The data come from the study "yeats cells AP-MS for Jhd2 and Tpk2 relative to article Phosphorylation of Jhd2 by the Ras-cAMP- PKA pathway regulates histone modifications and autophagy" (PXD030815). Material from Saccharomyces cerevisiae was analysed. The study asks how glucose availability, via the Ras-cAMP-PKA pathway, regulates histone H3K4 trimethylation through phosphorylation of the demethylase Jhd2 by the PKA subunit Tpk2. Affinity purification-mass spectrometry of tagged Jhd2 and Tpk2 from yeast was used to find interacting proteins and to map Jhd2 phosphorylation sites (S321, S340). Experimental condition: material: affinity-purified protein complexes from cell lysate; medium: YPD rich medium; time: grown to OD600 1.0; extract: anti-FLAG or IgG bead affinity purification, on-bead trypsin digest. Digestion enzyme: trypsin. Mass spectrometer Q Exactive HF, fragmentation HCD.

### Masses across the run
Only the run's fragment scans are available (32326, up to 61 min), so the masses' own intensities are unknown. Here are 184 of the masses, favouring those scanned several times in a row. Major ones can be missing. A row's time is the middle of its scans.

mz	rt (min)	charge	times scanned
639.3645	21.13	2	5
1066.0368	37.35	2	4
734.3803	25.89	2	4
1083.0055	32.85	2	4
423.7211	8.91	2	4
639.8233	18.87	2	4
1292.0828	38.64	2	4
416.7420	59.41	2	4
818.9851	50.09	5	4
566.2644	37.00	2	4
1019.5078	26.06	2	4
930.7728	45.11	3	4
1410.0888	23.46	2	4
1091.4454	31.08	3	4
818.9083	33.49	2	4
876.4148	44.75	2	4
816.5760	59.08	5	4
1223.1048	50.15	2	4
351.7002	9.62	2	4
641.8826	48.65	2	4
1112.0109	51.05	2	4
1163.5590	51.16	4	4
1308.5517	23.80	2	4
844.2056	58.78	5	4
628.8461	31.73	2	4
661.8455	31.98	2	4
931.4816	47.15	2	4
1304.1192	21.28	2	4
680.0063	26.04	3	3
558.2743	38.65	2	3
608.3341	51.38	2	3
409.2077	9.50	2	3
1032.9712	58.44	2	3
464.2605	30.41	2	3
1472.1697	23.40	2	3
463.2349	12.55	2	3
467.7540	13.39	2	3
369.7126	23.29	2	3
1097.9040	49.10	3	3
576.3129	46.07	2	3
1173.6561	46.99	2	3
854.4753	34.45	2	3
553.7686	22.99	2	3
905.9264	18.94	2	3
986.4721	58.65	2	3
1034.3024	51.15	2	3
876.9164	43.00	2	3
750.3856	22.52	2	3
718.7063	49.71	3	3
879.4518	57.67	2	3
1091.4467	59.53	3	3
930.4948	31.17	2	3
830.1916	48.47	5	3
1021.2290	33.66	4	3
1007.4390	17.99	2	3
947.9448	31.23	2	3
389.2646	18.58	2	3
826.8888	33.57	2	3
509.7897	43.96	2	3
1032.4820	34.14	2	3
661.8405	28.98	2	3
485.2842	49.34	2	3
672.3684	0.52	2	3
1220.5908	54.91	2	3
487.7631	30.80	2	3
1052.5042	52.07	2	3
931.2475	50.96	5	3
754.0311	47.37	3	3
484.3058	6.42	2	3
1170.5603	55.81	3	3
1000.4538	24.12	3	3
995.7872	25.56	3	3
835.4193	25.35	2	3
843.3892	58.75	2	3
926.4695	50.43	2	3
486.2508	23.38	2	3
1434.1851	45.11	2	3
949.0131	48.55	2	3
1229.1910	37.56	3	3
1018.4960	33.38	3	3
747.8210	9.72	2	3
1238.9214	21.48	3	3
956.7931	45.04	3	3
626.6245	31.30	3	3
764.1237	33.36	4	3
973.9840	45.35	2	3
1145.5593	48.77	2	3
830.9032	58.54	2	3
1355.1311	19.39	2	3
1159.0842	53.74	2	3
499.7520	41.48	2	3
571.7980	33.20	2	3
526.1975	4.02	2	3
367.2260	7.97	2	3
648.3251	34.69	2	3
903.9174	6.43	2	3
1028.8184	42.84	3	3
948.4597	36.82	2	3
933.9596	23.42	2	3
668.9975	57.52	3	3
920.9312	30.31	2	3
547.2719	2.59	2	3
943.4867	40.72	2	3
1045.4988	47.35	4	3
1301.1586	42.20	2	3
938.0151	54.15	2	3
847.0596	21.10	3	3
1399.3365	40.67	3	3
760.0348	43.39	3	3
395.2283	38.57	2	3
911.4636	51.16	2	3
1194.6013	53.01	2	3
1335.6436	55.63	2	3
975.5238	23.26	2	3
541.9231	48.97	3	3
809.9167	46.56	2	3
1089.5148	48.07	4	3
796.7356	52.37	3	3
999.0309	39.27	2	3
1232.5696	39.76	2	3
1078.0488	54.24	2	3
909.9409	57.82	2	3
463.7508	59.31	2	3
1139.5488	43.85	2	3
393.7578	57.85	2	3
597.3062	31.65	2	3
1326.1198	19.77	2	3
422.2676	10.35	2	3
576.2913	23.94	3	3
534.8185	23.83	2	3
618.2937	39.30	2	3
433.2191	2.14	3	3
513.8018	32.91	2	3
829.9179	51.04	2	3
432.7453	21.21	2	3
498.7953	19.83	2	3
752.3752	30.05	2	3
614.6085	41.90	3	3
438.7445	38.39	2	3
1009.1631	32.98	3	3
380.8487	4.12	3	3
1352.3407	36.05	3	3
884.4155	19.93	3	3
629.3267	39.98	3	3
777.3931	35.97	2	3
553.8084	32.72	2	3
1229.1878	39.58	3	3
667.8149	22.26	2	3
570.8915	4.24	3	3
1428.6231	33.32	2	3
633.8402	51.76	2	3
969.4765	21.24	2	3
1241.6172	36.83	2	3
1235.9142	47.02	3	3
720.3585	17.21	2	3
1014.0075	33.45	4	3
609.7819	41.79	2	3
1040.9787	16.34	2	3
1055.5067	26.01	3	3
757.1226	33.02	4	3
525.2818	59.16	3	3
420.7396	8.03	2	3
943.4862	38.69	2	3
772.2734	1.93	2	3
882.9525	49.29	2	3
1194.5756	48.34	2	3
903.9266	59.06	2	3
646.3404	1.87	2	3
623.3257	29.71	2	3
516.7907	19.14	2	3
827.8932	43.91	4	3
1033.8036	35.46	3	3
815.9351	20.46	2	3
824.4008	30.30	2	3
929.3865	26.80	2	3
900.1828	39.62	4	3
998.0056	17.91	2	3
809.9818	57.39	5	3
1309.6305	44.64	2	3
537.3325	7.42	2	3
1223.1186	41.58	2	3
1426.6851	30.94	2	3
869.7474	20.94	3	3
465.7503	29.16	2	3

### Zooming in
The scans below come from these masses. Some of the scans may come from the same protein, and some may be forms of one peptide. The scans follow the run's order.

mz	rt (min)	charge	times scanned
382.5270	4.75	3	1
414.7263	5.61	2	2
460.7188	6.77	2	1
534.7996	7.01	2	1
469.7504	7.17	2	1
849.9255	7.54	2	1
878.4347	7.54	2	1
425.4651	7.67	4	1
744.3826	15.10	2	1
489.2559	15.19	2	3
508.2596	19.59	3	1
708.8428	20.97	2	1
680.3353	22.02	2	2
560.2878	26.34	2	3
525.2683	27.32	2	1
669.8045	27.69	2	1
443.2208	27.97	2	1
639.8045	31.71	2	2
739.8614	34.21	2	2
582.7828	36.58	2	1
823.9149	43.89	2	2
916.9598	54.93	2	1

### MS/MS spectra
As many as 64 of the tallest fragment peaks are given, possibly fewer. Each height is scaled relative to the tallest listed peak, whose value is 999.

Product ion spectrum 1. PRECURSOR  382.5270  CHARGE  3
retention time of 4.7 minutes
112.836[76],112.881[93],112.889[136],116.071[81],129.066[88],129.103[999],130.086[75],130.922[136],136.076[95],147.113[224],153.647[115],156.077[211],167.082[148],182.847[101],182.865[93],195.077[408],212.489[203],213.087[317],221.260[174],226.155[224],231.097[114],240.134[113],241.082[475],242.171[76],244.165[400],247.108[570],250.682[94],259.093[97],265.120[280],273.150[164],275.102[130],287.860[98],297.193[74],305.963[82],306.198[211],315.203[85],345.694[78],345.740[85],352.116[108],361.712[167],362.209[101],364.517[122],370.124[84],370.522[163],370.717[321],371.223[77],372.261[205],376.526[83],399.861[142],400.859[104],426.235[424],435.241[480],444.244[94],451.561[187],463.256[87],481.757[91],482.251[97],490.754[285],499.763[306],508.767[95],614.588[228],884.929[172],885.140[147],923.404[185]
Sequence: EEEEEKKPK
Estimated confidence: 99%
Competing matches: none
Fragment annotation:
- 129.103: y1-H2O
- 130.086: y1-NH3
- 147.113: y1
- 226.155: y2-H2O
- 231.097: a2
- 241.082: b2-H2O
- 242.171: y4-NH3(2+)
- 244.165: y2
- 250.682: y4(2+)
- 259.093: b2
- 306.198: y5-H2O(2+)
- 315.203: y5(2+)
- 370.124: b3-H2O
- 370.717: y6-H2O(2+)
- 372.261: y3
- 376.526: parent-H2O(3+)
- 435.241: y7-H2O(2+)
- 444.244: y7(2+)
- 499.763: y8-H2O(2+)
- 508.767: y8(2+)

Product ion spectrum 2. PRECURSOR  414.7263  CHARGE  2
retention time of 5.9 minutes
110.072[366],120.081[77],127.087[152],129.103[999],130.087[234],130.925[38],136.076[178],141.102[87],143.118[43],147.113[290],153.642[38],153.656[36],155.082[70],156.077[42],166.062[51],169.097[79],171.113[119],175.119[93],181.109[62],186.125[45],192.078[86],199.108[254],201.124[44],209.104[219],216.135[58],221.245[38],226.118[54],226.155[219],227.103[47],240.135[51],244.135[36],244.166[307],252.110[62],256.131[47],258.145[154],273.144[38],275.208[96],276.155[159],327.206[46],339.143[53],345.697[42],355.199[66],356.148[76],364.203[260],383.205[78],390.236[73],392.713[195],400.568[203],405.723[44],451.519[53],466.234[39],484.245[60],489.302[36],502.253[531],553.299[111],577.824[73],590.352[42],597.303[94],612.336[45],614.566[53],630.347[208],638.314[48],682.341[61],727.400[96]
Sequence: TPKPEEK
Estimated confidence: 98%
Competing matches: none
Fragment annotation:
- 129.103: y1-H2O
- 130.087: y1-NH3
- 147.113: y1
- 171.113: a2
- 199.108: b2
- 258.145: y2-H2O
- 276.155: y2
- 327.206: b3
- 355.199: y6-H2O(2+)
- 356.148: internal PEE
- 364.203: y6(2+)
- 405.723: parent-H2O(2+)
- 484.245: y4-H2O
- 502.253: y4
- 553.299: b5
- 612.336: y5-H2O
- 630.347: y5
- 682.341: b6
- 727.400: y6

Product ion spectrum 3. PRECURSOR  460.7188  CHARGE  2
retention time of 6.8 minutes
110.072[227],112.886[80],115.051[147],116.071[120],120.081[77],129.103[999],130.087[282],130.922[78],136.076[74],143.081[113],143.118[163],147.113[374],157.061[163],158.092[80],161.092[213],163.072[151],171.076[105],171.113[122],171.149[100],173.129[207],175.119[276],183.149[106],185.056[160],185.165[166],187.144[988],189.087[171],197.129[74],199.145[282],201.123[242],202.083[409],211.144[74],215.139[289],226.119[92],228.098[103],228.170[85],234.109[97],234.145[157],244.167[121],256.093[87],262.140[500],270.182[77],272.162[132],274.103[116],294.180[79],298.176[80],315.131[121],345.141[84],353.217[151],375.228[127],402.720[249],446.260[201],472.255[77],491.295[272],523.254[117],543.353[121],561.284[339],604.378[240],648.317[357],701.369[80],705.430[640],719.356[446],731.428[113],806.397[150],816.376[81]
Sequence: SNASDALDK
Estimated confidence: 99%
Competing matches: none
Fragment annotation:
- 129.103: y1-H2O
- 130.087: y1-NH3
- 147.113: y1
- 185.056: b2-NH3
- 202.083: b2
- 256.093: b3-NH3
- 262.140: y2
- 274.103: internal ASD
- 345.141: internal ASDA
- 375.228: y3
- 446.260: y4
- 561.284: y5
- 648.317: y6
- 719.356: y7
- 816.376: y8-NH3

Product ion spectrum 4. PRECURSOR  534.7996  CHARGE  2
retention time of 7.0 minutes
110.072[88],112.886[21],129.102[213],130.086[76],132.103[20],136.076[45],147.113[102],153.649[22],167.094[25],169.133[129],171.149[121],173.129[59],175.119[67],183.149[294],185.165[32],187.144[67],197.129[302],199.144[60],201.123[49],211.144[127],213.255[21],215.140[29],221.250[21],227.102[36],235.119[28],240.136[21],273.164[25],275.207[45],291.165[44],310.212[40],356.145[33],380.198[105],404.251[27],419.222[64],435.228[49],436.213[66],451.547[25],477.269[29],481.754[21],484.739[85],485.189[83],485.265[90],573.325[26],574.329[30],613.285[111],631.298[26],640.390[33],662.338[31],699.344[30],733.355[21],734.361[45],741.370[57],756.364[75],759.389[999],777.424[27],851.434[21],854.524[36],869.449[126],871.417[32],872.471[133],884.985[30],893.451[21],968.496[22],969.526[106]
Sequence: VPIPEEEKK
Estimated confidence: 99%
Competing matches: none
Fragment annotation:
- 129.102: y1-H2O
- 130.086: y1-NH3
- 147.113: y1
- 169.133: a2
- 183.149: internal PI-CO
- 197.129: b2
- 211.144: internal PI
- 227.102: internal PE
- 275.207: y2
- 310.212: b3
- 356.145: internal PEE
- 380.198: y6(2+)
- 404.251: y3
- 485.189: internal PEEE
- 485.265: y8(2+)
- 613.285: internal PEEEK
- 662.338: y5
- 759.389: y6
- 872.471: y7
- 969.526: y8

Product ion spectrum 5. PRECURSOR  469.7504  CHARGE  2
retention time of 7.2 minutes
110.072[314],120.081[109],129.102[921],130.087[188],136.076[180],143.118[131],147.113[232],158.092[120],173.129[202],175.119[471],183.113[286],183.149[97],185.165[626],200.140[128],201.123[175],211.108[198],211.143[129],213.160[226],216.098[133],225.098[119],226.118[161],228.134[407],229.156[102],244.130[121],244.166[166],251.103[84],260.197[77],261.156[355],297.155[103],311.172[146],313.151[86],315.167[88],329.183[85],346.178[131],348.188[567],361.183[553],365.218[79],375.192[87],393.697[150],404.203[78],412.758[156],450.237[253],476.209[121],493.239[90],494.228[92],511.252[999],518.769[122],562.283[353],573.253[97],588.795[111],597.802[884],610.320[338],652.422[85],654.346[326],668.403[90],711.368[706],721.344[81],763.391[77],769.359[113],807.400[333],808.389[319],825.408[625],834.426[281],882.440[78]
Sequence: INTVYSNK
Estimated confidence: 99%
Competing matches: none
Fragment annotation:
- 129.102: y1-H2O
- 130.087: y1-NH3
- 136.076: imm Y
- 147.113: y1
- 173.129: internal TV-CO
- 183.113: internal TV-H2O
- 200.140: a2
- 201.123: internal TV
- 211.108: b2-NH3
- 216.098: internal NT
- 228.134: b2
- 244.130: y2-NH3
- 251.103: internal YS
- 261.156: y2
- 297.155: internal NTV-H2O
- 311.172: b3-H2O
- 315.167: internal NTV
- 329.183: b3
- 348.188: y3
- 404.203: y7-H2O(2+)
- 493.239: y4-H2O
- 494.228: y4-NH3
- 511.252: y4
- 610.320: y5
- 711.368: y6
- 807.400: y7-H2O
- 808.389: y7-NH3
- 825.408: y7

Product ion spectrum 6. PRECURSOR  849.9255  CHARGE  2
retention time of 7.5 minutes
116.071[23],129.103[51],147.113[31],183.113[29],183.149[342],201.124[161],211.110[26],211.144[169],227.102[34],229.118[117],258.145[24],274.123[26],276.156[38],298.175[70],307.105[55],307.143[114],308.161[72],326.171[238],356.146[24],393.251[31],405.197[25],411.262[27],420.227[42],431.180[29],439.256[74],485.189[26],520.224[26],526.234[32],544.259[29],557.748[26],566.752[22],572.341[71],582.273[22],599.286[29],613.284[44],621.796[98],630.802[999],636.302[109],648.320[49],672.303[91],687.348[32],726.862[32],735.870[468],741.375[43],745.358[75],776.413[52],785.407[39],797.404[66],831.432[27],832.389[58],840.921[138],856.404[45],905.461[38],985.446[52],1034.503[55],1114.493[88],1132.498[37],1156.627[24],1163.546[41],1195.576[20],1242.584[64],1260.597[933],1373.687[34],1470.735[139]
Against scan 4, the neutral mass is about 630.25 Da heavier. Recurring here: scan 4's y1. Shifted by that mass: that scan's y2 to 905.461 (y7 here), y3 to 1034.503 (y8 here).
Sequence: EVPIPEEEKKDEEK
Estimated confidence: 99%
Competing matches: none
Fragment annotation:
- 129.103: y1-H2O
- 147.113: y1
- 183.149: internal PI-CO
- 201.124: a2
- 211.110: b2-H2O
- 211.144: internal PI
- 227.102: internal PE
- 229.118: b2
- 258.145: y2-H2O
- 276.156: y2
- 298.175: a3
- 308.161: b3-H2O
- 326.171: b3
- 356.146: internal PEE
- 405.197: y3
- 411.262: a4
- 439.256: b4
- 485.189: internal PEEE
- 520.224: y4
- 582.273: y9(2+)
- 613.284: internal PEEEK
- 621.796: y10-H2O(2+)
- 630.802: y10(2+)
- 648.320: y5
- 687.348: y11(2+)
- 726.862: y12-H2O(2+)
- 735.870: y12(2+)
- 741.375: internal PEEEKK
- 776.413: y6
- 785.407: y13(2+)
- 840.921: parent-H2O(2+)
- 905.461: y7
- 1034.503: y8
- 1163.546: y9
- 1242.584: y10-H2O
- 1260.597: y10
- 1373.687: y11
- 1470.735: y12

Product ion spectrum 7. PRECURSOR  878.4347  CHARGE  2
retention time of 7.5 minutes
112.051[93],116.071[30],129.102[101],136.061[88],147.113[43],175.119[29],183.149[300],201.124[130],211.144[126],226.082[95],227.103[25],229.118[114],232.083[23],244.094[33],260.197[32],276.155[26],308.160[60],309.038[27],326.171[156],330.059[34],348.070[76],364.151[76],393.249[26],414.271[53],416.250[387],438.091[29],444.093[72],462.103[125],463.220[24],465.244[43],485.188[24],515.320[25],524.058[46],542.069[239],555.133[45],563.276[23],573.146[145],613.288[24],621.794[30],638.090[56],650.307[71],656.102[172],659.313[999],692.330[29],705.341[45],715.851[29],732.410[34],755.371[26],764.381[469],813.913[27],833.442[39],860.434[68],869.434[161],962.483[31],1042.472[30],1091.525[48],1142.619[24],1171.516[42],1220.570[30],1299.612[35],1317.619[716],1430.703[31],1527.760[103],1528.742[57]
Sequence: EVPIPEEEKKDE[Carbamidomethyl]EK
Estimated confidence: 35%
Competing matches: EVPIPEEEKKD[Carbamidomethyl]EEK - 25%; EVPIPEEEKK[Carbamidomethyl]DEEK - 10%; anything else - 30%
Fragment annotation (first sequence):
- 129.102: y1-H2O
- 147.113: y1
- 183.149: internal PI-CO
- 201.124: a2
- 211.144: internal PI
- 227.103: internal PE
- 229.118: b2
- 276.155: y2
- 308.160: b3-H2O
- 326.171: b3
- 485.188: internal PEEE
- 650.307: y10-H2O(2+)
- 659.313: y10(2+)
- 705.341: y5
- 715.851: y11(2+)
- 755.371: y12-H2O(2+)
- 764.381: y12(2+)
- 813.913: y13(2+)
- 833.442: y6
- 869.434: parent-H2O(2+)
- 962.483: y7
- 1091.525: y8
- 1220.570: y9
- 1299.612: y10-H2O
- 1317.619: y10
- 1430.703: y11
- 1527.760: y12

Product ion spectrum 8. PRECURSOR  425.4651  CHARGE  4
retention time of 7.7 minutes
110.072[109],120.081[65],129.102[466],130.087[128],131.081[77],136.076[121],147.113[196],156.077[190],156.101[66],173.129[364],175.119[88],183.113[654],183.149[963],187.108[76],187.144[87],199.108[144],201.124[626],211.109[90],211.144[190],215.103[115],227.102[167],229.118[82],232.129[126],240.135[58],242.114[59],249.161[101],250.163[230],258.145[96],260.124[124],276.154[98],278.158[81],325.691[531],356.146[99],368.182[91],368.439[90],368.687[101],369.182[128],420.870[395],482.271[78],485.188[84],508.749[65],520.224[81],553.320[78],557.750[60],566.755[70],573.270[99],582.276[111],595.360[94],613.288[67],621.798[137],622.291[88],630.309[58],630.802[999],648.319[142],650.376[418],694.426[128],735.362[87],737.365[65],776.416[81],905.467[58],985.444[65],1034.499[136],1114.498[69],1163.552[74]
The same neutral mass as scan 6, in a different charge state and at about the same time. The peaks in common include that scan's y4, y5, y6, y7, y8, y9, y9(2+) and y10(2+).
Sequence: EVPIPEEEKKDEEK
Estimated confidence: 99%
Competing matches: none
Fragment annotation:
- 129.102: y1-H2O
- 130.087: y1-NH3
- 147.113: y1
- 201.124: a2
- 211.109: b2-H2O
- 229.118: b2
- 258.145: y2-H2O
- 276.154: y2
- 356.146: internal PEE
- 368.439: y12(4+)
- 368.687: y12(4+) 13C
- 420.870: y10(3+)
- 485.188: internal PEEE
- 508.749: y8-H2O(2+)
- 520.224: y4
- 573.270: y9-H2O(2+)
- 582.276: y9(2+)
- 613.288: internal PEEEK
- 621.798: y10-H2O(2+)
- 622.291: y10-NH3(2+)
- 630.309: y5-H2O
- 630.802: y10(2+)
- 648.319: y5
- 776.416: y6
- 905.467: y7
- 1034.499: y8
- 1163.552: y9

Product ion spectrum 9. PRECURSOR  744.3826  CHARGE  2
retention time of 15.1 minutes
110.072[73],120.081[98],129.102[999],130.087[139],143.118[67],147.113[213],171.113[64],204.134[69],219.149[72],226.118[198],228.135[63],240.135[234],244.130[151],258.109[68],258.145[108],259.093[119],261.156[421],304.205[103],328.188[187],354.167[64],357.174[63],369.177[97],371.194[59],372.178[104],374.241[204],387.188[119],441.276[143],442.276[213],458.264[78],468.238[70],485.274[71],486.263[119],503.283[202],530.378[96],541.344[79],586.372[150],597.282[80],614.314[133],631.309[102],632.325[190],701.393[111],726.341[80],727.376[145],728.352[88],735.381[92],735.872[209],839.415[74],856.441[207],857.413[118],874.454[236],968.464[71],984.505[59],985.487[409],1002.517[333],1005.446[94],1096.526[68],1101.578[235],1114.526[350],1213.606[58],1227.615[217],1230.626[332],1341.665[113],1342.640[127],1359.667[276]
Sequence: KEEVQELEELNK
Estimated confidence: 50%
Competing matches: KEEVQEIEELNK - 50%
Fragment annotation (first sequence):
- 129.102: y1-H2O
- 130.087: y1-NH3
- 147.113: y1
- 228.135: internal VQ
- 240.135: b2-H2O
- 244.130: y2-NH3
- 258.109: internal QE
- 258.145: b2
- 259.093: internal EE
- 261.156: y2
- 369.177: b3-H2O
- 371.194: internal QEL
- 372.178: b6(2+)
- 374.241: y3
- 387.188: b3
- 485.274: y4-H2O
- 503.283: y4
- 597.282: b5-NH3
- 614.314: b5
- 632.325: y5
- 735.381: parent-H2O(2+)
- 735.872: parent-NH3(2+)
- 839.415: b7-NH3
- 856.441: b7
- 874.454: y7
- 968.464: b8-NH3
- 984.505: y8-H2O
- 985.487: b8
- 1002.517: y8
- 1096.526: b9-H2O
- 1101.578: y9
- 1114.526: b9
- 1213.606: y10-NH3
- 1227.615: b10
- 1230.626: y10
- 1341.665: b11
- 1342.640: y11-NH3
- 1359.667: y11

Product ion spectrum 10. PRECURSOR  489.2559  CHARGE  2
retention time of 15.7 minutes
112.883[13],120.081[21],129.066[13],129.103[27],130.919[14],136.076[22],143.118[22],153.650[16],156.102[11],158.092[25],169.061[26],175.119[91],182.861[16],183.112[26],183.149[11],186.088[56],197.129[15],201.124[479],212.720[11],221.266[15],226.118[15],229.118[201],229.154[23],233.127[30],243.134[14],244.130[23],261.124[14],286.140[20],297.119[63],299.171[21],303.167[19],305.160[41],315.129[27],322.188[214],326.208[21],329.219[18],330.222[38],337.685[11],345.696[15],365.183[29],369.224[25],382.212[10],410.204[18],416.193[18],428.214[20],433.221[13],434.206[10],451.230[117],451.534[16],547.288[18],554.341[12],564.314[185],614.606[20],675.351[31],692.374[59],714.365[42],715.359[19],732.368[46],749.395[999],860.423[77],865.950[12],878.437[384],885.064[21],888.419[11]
Sequence: VEGQLEFR
Estimated confidence: 99%
Competing matches: none
Fragment annotation:
- 120.081: imm F
- 158.092: y1-NH3
- 175.119: y1
- 186.088: internal GQ
- 201.124: a2
- 229.118: b2
- 243.134: internal LE
- 286.140: b3
- 297.119: internal EGQ-H2O
- 299.171: internal GQL
- 305.160: y2-NH3
- 315.129: internal EGQ
- 322.188: y2
- 337.685: y5-H2O(2+)
- 428.214: internal EGQL
- 433.221: y3-H2O
- 434.206: y3-NH3
- 451.230: y3
- 547.288: y4-NH3
- 564.314: y4
- 675.351: y5-NH3
- 692.374: y5
- 732.368: y6-NH3
- 749.395: y6
- 860.423: y7-H2O
- 878.437: y7

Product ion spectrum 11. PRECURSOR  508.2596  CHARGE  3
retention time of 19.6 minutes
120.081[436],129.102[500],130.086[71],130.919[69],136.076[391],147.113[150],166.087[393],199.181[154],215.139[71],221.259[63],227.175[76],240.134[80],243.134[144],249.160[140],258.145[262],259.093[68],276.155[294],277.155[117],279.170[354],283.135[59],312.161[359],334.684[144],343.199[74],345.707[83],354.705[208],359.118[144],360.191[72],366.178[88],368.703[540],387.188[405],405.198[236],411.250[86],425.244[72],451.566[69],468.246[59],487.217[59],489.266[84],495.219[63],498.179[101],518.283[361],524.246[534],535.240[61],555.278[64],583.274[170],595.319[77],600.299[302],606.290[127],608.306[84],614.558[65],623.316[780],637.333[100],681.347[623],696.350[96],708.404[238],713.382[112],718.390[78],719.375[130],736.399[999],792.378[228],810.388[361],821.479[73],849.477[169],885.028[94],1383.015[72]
Sequence: LKDDQLEYLEEK
Estimated confidence: 99%
Competing matches: none
Fragment annotation:
- 129.102: y1-H2O
- 130.086: y1-NH3
- 136.076: imm Y
- 147.113: y1
- 258.145: y2-H2O
- 276.155: y2
- 359.118: internal DDQ
- 387.188: y3-H2O
- 405.198: y3
- 487.217: internal KDDQ
- 518.283: y4
- 535.240: internal EYLE
- 583.274: b5-NH3
- 600.299: b5
- 681.347: y5
- 696.350: b6-NH3
- 713.382: b6
- 792.378: y6-H2O
- 810.388: y6

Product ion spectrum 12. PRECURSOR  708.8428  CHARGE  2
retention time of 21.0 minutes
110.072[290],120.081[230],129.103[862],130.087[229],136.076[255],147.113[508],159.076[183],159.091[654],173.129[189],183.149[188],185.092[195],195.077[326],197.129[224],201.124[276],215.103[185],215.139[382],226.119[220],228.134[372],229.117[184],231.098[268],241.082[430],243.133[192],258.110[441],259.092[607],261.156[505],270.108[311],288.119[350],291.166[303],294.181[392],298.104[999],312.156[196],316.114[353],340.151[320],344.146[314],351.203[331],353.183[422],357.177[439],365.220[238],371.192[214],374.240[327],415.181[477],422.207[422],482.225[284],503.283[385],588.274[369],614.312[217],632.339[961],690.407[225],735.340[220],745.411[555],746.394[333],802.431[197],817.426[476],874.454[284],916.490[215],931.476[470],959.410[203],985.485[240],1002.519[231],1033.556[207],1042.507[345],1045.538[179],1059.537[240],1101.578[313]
Sequence: no peptide assigned

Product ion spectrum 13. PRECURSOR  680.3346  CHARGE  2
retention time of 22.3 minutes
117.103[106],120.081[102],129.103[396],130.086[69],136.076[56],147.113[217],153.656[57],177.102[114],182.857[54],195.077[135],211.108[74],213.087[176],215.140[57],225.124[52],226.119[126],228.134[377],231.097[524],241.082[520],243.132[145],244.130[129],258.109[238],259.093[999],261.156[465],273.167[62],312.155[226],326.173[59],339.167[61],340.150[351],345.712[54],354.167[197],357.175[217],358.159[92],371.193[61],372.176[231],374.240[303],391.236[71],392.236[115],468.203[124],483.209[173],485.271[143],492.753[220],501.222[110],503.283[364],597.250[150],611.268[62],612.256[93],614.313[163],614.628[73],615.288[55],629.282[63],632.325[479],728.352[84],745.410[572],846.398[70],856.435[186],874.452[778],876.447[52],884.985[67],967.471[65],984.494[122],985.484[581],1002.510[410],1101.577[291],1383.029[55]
Sequence: EEVQELEELNK
Estimated confidence: 50%
Competing matches: EEVQEIEELNK - 50%
Fragment annotation (first sequence):
- 129.103: y1-H2O
- 130.086: y1-NH3
- 147.113: y1
- 215.140: internal EL-CO
- 225.124: internal EL-H2O
- 228.134: internal VQ
- 231.097: a2
- 241.082: b2-H2O
- 243.132: internal EL
- 244.130: y2-NH3
- 258.109: internal QE
- 259.093: b2
- 261.156: y2
- 339.167: internal EVQ-H2O
- 340.150: b3-H2O
- 354.167: internal ELE-H2O
- 357.175: internal EVQ
- 358.159: b3
- 371.193: internal QEL
- 372.176: internal ELE
- 374.240: y3
- 485.271: y4-H2O
- 492.753: y8-H2O(2+)
- 501.222: internal ELEE
- 503.283: y4
- 597.250: b5-H2O
- 614.313: y5-H2O
- 632.325: y5
- 728.352: b6
- 745.410: y6
- 856.435: y7-H2O
- 874.452: y7
- 984.494: y8-H2O
- 985.484: y8-NH3
- 1002.510: y8
- 1101.577: y9

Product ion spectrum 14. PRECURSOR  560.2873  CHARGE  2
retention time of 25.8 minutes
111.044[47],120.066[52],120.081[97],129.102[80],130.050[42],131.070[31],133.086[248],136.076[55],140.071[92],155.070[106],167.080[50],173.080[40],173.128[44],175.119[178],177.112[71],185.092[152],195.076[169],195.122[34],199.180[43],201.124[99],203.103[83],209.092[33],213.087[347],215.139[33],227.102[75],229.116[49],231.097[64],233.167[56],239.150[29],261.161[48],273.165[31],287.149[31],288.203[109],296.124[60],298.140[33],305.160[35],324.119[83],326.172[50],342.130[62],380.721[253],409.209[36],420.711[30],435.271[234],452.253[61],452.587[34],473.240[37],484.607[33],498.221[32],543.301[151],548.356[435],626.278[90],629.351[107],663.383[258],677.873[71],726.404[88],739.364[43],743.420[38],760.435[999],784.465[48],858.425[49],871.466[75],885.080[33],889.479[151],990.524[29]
Sequence: ETEPDLFIR
Estimated confidence: 99%
Competing matches: none
Fragment annotation:
- 120.081: imm F
- 175.119: y1
- 201.124: internal DL-CO
- 203.103: a2
- 209.092: internal EP-H2O
- 213.087: b2-H2O
- 227.102: internal EP
- 229.116: internal DL
- 231.097: b2
- 261.161: internal LF
- 288.203: y2
- 326.172: internal PDL
- 342.130: b3-H2O
- 380.721: y6(2+)
- 435.271: y3
- 473.240: internal PDLF
- 548.356: y4
- 663.383: y5
- 760.435: y6
- 871.466: y7-H2O
- 889.479: y7
- 990.524: y8

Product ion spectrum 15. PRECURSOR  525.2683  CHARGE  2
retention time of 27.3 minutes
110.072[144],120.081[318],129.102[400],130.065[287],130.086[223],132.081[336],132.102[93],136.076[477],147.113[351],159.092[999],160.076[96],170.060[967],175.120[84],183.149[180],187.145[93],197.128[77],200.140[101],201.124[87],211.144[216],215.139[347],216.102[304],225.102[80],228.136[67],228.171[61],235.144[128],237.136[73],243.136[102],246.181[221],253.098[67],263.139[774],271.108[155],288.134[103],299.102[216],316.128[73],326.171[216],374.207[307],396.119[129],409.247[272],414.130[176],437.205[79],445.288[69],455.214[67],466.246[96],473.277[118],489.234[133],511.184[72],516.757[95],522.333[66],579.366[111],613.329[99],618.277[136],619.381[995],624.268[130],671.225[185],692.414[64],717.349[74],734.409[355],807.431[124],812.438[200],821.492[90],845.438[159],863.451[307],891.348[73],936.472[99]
Sequence: WEDPLYVK
Estimated confidence: 99%
Competing matches: none
Fragment annotation:
- 129.102: y1-H2O
- 130.086: y1-NH3
- 136.076: imm Y
- 147.113: y1
- 159.092: imm W
- 228.171: y2-H2O
- 246.181: y2
- 288.134: a2
- 316.128: b2
- 326.171: internal DPL
- 374.207: internal PLY
- 409.247: y3
- 455.214: internal EDPL
- 473.277: internal PLYV
- 489.234: internal DPLY
- 516.757: parent-NH3(2+)
- 522.333: y4
- 619.381: y5
- 734.409: y6
- 845.438: y7-H2O
- 863.451: y7

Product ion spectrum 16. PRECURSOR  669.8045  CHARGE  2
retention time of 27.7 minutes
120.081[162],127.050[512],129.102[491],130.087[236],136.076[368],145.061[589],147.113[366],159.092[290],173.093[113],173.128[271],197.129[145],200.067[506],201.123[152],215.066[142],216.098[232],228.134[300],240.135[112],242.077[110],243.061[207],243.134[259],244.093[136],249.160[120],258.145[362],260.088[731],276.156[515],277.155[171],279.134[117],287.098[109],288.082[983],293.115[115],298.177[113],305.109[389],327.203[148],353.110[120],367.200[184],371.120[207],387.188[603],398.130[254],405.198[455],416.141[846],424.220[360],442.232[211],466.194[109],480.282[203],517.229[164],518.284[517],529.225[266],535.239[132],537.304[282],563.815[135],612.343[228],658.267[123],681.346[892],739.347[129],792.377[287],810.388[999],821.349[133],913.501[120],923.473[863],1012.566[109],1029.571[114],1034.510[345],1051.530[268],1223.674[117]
Compared with scan 11, the neutral mass is about 184.16 Da lighter. Shared peaks include that scan's y1, y2, y3, y4, y5 and y6. Moved by the same mass: that scan's b5 to 416.141 (b3 here), b6 to 529.225 (b4 here).
Sequence: [Carbamidomethyl]-DDQLEYLEEK
Estimated confidence: 65%
Competing matches: anything else - 35%
Fragment annotation:
- 129.102: y1-H2O
- 130.087: y1-NH3
- 136.076: imm Y
- 145.061: a1
- 147.113: y1
- 216.098: internal DQ-CO
- 243.134: internal LE
- 244.093: internal DQ
- 249.160: internal YL-CO
- 258.145: y2-H2O
- 260.088: a2
- 276.156: y2
- 277.155: internal YL
- 288.082: b2
- 293.115: internal EY
- 387.188: y3-H2O
- 398.130: b3-H2O
- 405.198: y3
- 416.141: b3
- 518.284: y4
- 529.225: b4
- 535.239: internal EYLE
- 658.267: b5
- 681.346: y5
- 792.377: y6-H2O
- 810.388: y6
- 923.473: y7
- 1034.510: y8-NH3
- 1051.530: y8

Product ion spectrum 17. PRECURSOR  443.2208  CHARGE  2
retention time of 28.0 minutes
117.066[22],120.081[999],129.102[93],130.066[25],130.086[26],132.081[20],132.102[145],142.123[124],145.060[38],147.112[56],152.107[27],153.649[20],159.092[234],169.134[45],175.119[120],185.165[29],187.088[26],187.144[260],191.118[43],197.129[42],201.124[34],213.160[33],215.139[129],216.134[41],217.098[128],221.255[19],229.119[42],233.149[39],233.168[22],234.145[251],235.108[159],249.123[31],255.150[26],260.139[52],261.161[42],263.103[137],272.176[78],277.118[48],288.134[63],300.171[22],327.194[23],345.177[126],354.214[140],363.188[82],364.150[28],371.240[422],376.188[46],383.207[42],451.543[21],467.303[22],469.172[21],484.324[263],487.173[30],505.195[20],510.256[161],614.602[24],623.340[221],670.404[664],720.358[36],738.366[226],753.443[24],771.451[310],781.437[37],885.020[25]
Sequence: FDLFESK
Estimated confidence: 99%
Competing matches: none
Fragment annotation:
- 120.081: imm F
- 129.102: y1-H2O
- 130.086: y1-NH3
- 147.112: y1
- 216.134: y2-H2O
- 234.145: y2
- 235.108: a2
- 263.103: b2
- 345.177: y3-H2O
- 363.188: y3
- 364.150: internal FES
- 376.188: b3
- 510.256: y4
- 623.340: y5
- 720.358: y6-H2O
- 738.366: y6

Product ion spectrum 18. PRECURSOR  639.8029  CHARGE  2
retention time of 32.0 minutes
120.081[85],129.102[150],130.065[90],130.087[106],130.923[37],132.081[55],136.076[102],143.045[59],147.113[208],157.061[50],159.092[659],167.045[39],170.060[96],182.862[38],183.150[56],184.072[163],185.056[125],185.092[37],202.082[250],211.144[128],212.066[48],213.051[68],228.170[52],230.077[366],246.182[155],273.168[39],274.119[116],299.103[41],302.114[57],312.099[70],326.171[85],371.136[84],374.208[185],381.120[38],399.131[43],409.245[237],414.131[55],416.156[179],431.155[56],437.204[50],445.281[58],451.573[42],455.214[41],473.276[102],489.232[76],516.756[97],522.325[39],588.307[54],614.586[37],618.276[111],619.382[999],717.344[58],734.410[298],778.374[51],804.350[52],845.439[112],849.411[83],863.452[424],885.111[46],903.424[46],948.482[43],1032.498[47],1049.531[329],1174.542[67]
Compared with scan 15, this peptide measures about 229.07 Da heavier. The peaks in common include that scan's y1, y2, y3, y4, y5, y6 and y7.
Sequence: NDWEDPLYVK
Estimated confidence: 99%
Competing matches: none
Fragment annotation:
- 129.102: y1-H2O
- 130.087: y1-NH3
- 136.076: imm Y
- 147.113: y1
- 159.092: imm W
- 183.150: internal PL-CO
- 202.082: a2
- 211.144: internal PL
- 212.066: b2-H2O
- 213.051: b2-NH3
- 228.170: y2-H2O
- 230.077: b2
- 246.182: y2
- 274.119: internal DW-CO
- 302.114: internal DW
- 326.171: internal DPL
- 374.208: internal PLY
- 399.131: b3-NH3
- 409.245: y3
- 416.156: b3
- 431.155: internal DWE
- 455.214: internal EDPL
- 473.276: internal PLYV
- 489.232: internal DPLY
- 516.756: y8-NH3(2+)
- 522.325: y4
- 619.382: y5
- 734.410: y6
- 845.439: y7-H2O
- 863.452: y7
- 1032.498: y8-NH3
- 1049.531: y8

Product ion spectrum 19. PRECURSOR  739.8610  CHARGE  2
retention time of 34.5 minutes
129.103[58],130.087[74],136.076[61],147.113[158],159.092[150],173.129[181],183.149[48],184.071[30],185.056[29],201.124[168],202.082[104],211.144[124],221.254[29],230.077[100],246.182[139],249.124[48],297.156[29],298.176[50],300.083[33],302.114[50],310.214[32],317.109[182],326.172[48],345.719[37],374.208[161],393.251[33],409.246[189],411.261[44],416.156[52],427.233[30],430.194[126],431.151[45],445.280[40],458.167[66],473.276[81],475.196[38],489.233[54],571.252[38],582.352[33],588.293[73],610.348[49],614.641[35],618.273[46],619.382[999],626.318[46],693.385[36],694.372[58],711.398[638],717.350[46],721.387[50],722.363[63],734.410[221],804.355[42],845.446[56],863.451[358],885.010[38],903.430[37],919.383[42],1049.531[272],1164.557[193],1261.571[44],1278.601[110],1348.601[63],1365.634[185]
Relative to scan 18, this peptide measures about 200.12 Da heavier. The peaks in common include scan 18's y1, y2, y3, y5, y6, y7 and y8. Shifted by that mass: that scan's b2 to 430.194 (b4 here).
Sequence: ISNDWEDPLYVK
Estimated confidence: 99%
Competing matches: none
Fragment annotation:
- 129.103: y1-H2O
- 130.087: y1-NH3
- 136.076: imm Y
- 147.113: y1
- 159.092: imm W
- 173.129: a2
- 183.149: internal PL-CO
- 184.071: internal SN-H2O
- 201.124: b2
- 202.082: internal SN
- 211.144: internal PL
- 230.077: internal ND
- 246.182: y2
- 297.156: b3-H2O
- 302.114: internal DW
- 317.109: internal SND
- 326.172: internal DPL
- 374.208: internal PLY
- 409.246: y3
- 416.156: internal NDW
- 430.194: b4
- 473.276: internal PLYV
- 489.233: internal DPLY
- 619.382: y5
- 734.410: y6
- 845.446: y7-H2O
- 863.451: y7
- 1049.531: y8
- 1164.557: y9
- 1261.571: y10-NH3
- 1278.601: y10
- 1348.601: y11-NH3
- 1365.634: y11

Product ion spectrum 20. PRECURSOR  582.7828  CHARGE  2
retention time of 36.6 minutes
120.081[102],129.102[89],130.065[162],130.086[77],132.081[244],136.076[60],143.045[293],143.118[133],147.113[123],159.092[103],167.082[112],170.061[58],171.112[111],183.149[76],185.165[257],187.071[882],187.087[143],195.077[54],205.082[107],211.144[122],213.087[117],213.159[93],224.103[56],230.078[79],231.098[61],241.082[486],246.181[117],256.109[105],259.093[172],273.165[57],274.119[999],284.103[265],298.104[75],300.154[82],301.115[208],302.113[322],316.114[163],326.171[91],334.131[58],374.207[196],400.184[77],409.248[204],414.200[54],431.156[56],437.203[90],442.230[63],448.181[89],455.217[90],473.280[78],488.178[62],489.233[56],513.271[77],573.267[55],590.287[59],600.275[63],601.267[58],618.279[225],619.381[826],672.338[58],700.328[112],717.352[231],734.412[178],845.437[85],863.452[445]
Relative to scan 18, the neutral mass is about 114.04 Da lighter. Recurring here: scan 18's y1, y2, y3, y5, y6 and y7. Moved by the same mass: scan 18's b3 to 302.113 (b2 here).
Sequence: DWEDPLYVK
Estimated confidence: 99%
Competing matches: none
Fragment annotation:
- 129.102: y1-H2O
- 130.086: y1-NH3
- 136.076: imm Y
- 147.113: y1
- 159.092: imm W
- 246.181: y2
- 274.119: a2
- 284.103: b2-H2O
- 302.113: b2
- 326.171: internal DPL
- 374.207: internal PLY
- 409.248: y3
- 431.156: b3
- 455.217: internal EDPL
- 473.280: internal PLYV
- 489.233: internal DPLY
- 619.381: y5
- 734.412: y6
- 845.437: y7-H2O
- 863.452: y7

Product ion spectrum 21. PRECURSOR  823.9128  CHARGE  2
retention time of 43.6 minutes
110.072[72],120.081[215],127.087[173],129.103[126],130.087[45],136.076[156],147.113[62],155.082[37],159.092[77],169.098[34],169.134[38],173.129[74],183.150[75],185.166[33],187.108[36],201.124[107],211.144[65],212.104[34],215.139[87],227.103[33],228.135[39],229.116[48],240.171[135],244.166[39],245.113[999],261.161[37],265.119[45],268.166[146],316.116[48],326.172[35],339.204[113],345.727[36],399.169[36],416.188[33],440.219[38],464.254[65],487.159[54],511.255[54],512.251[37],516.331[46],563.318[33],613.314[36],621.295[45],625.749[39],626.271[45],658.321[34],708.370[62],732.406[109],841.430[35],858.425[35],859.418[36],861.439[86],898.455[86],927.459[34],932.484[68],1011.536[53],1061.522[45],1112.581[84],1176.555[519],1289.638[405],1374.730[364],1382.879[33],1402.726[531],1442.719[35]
Sequence: RVFITDEAEDLIPE
Estimated confidence: 90%
Competing matches: none
Fragment annotation:
- 120.081: imm F
- 183.150: internal IP-CO
- 211.144: internal IP
- 215.139: internal IT
- 227.103: y2-H2O
- 245.113: y2
- 261.161: internal FI
- 316.116: internal DEA
- 516.331: b4
- 732.406: b6
- 861.439: b7
- 932.484: b8
- 1061.522: b9
- 1176.555: b10
- 1289.638: b11
- 1374.730: a12
- 1402.726: b12

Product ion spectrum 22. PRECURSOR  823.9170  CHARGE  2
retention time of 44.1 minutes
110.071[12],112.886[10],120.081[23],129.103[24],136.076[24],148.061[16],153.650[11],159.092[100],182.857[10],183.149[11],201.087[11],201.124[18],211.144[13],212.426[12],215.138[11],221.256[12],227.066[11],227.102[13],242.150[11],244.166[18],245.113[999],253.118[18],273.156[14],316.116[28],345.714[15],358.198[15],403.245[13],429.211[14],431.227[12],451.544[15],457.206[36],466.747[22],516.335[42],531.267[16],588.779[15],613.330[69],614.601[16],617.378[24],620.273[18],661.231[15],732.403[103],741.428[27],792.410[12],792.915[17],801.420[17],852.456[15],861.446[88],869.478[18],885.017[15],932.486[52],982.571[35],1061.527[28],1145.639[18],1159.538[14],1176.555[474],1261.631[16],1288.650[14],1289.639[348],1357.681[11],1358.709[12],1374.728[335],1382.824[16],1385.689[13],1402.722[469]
The same precursor as scan 21. Shared peaks include that scan's b6, b7, b8, b9, b10, b11, b12 and y2.
Sequence: RVFITDEAEDLIPE
Estimated confidence: 99%
Competing matches: none
Fragment annotation:
- 120.081: imm F
- 148.061: y1
- 183.149: internal IP-CO
- 201.087: internal EA
- 211.144: internal IP
- 215.138: internal IT
- 227.102: y2-H2O
- 245.113: y2
- 316.116: internal DEA
- 358.198: y3
- 403.245: b3
- 431.227: b7(2+)
- 466.747: b8(2+)
- 516.335: b4
- 531.267: b9(2+)
- 588.779: b10(2+)
- 617.378: b5
- 732.403: b6
- 861.446: b7
- 932.486: b8
- 1061.527: b9
- 1159.538: b10-NH3
- 1176.555: b10
- 1289.639: b11
- 1374.728: a12
- 1385.689: b12-NH3
- 1402.722: b12

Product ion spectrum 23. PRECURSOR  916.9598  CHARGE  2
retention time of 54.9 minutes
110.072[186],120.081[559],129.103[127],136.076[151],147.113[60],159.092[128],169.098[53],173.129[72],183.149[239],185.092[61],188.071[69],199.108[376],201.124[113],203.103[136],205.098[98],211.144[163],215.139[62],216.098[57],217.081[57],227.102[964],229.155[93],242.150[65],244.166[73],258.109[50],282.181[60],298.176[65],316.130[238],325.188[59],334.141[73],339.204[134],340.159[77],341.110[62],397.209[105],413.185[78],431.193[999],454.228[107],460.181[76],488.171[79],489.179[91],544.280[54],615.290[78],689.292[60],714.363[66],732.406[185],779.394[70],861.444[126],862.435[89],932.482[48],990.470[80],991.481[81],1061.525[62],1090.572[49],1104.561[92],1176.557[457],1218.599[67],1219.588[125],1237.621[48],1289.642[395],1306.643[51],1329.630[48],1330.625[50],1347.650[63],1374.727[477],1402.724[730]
Compared with scan 22, this peptide measures about 186.09 Da heavier. The peaks in common include that scan's b6, b7, b8, b9, b10, b11 and b12. Moved by the same mass: scan 22's y1 to 334.141 (y2 here), y2 to 431.193 (y3 here), y3 to 544.280 (y4 here).
Sequence: RVFITDEAEDLIPEW
Estimated confidence: 99%
Competing matches: none
Fragment annotation:
- 120.081: imm F
- 159.092: imm W
- 183.149: internal IP-CO
- 199.108: internal PE-CO
- 205.098: y1
- 211.144: internal IP
- 215.139: internal IT
- 217.081: internal TD
- 227.102: internal PE
- 316.130: y2-H2O
- 334.141: y2
- 413.185: y3-H2O
- 431.193: y3
- 544.280: y4
- 732.406: b6
- 861.444: b7
- 932.482: b8
- 1061.525: b9
- 1176.557: b10
- 1289.642: b11
- 1374.727: a12
- 1402.724: b12

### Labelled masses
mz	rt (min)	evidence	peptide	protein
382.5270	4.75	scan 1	EEEEEKKPK	HSC82
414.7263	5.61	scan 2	TPKPEEK	HSC82
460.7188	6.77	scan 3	SNASDALDK	HSC82 (or a close relative)
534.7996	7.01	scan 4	VPIPEEEKK	HSC82 (or a close relative)
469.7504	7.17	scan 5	INTVYSNK	HSC82 (or a close relative)
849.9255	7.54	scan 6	EVPIPEEEKKDEEK	HSC82 (or a close relative)
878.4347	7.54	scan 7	EVPIPEEEKKDE[Carbamidomethyl]EK (only a guess)	HSC82 (or a close relative), if the peptide is right
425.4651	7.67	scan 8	EVPIPEEEKKDEEK	HSC82 (or a close relative)
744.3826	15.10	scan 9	KEEVQELEELNK (I or L uncertain)	HSC82 (or a close relative)
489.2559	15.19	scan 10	VEGQLEFR	HSC82 (or a close relative)
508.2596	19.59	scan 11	LKDDQLEYLEEK	HSC82 (or a close relative)
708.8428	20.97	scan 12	unassigned	-
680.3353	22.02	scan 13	EEVQELEELNK (I or L uncertain)	HSC82 (or a close relative)
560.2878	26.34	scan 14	ETEPDLFIR	HSC82 (or a close relative)
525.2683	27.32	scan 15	WEDPLYVK	HSC82 (or a close relative)
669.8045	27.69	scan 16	[Carbamidomethyl]-DDQLEYLEEK (uncertain)	HSC82 (or a close relative), if the peptide is right
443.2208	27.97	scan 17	FDLFESK	HSC82 (or a close relative)
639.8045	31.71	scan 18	NDWEDPLYVK	HSC82 (or a close relative)
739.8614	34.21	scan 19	ISNDWEDPLYVK	HSC82 (or a close relative)
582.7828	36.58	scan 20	DWEDPLYVK	HSC82 (or a close relative)
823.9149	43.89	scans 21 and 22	RVFITDEAEDLIPE	HSC82 (or a close relative)
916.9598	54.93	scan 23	RVFITDEAEDLIPEW	HSC82 (or a close relative)

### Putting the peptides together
- Scans 1, 2, 3, 4, 5, 6, 8, 9, 10, 11, 13, 14, 15, 17, 18, 19, 20, 21, 22 and 23: 18 peptides of ATP-dependent molecular chaperone HSC82 (HSC82, P15108). These scans cover residues 20-27, 36-44, 57-65, 67-73, 177-188, 216-229, 244-252, 257-268, 292-303, 307-314, 325-331 and 343-357 of its 705 residues. 16 of the peptides could also come from a close relative. Scans 7 and 16 may belong here too.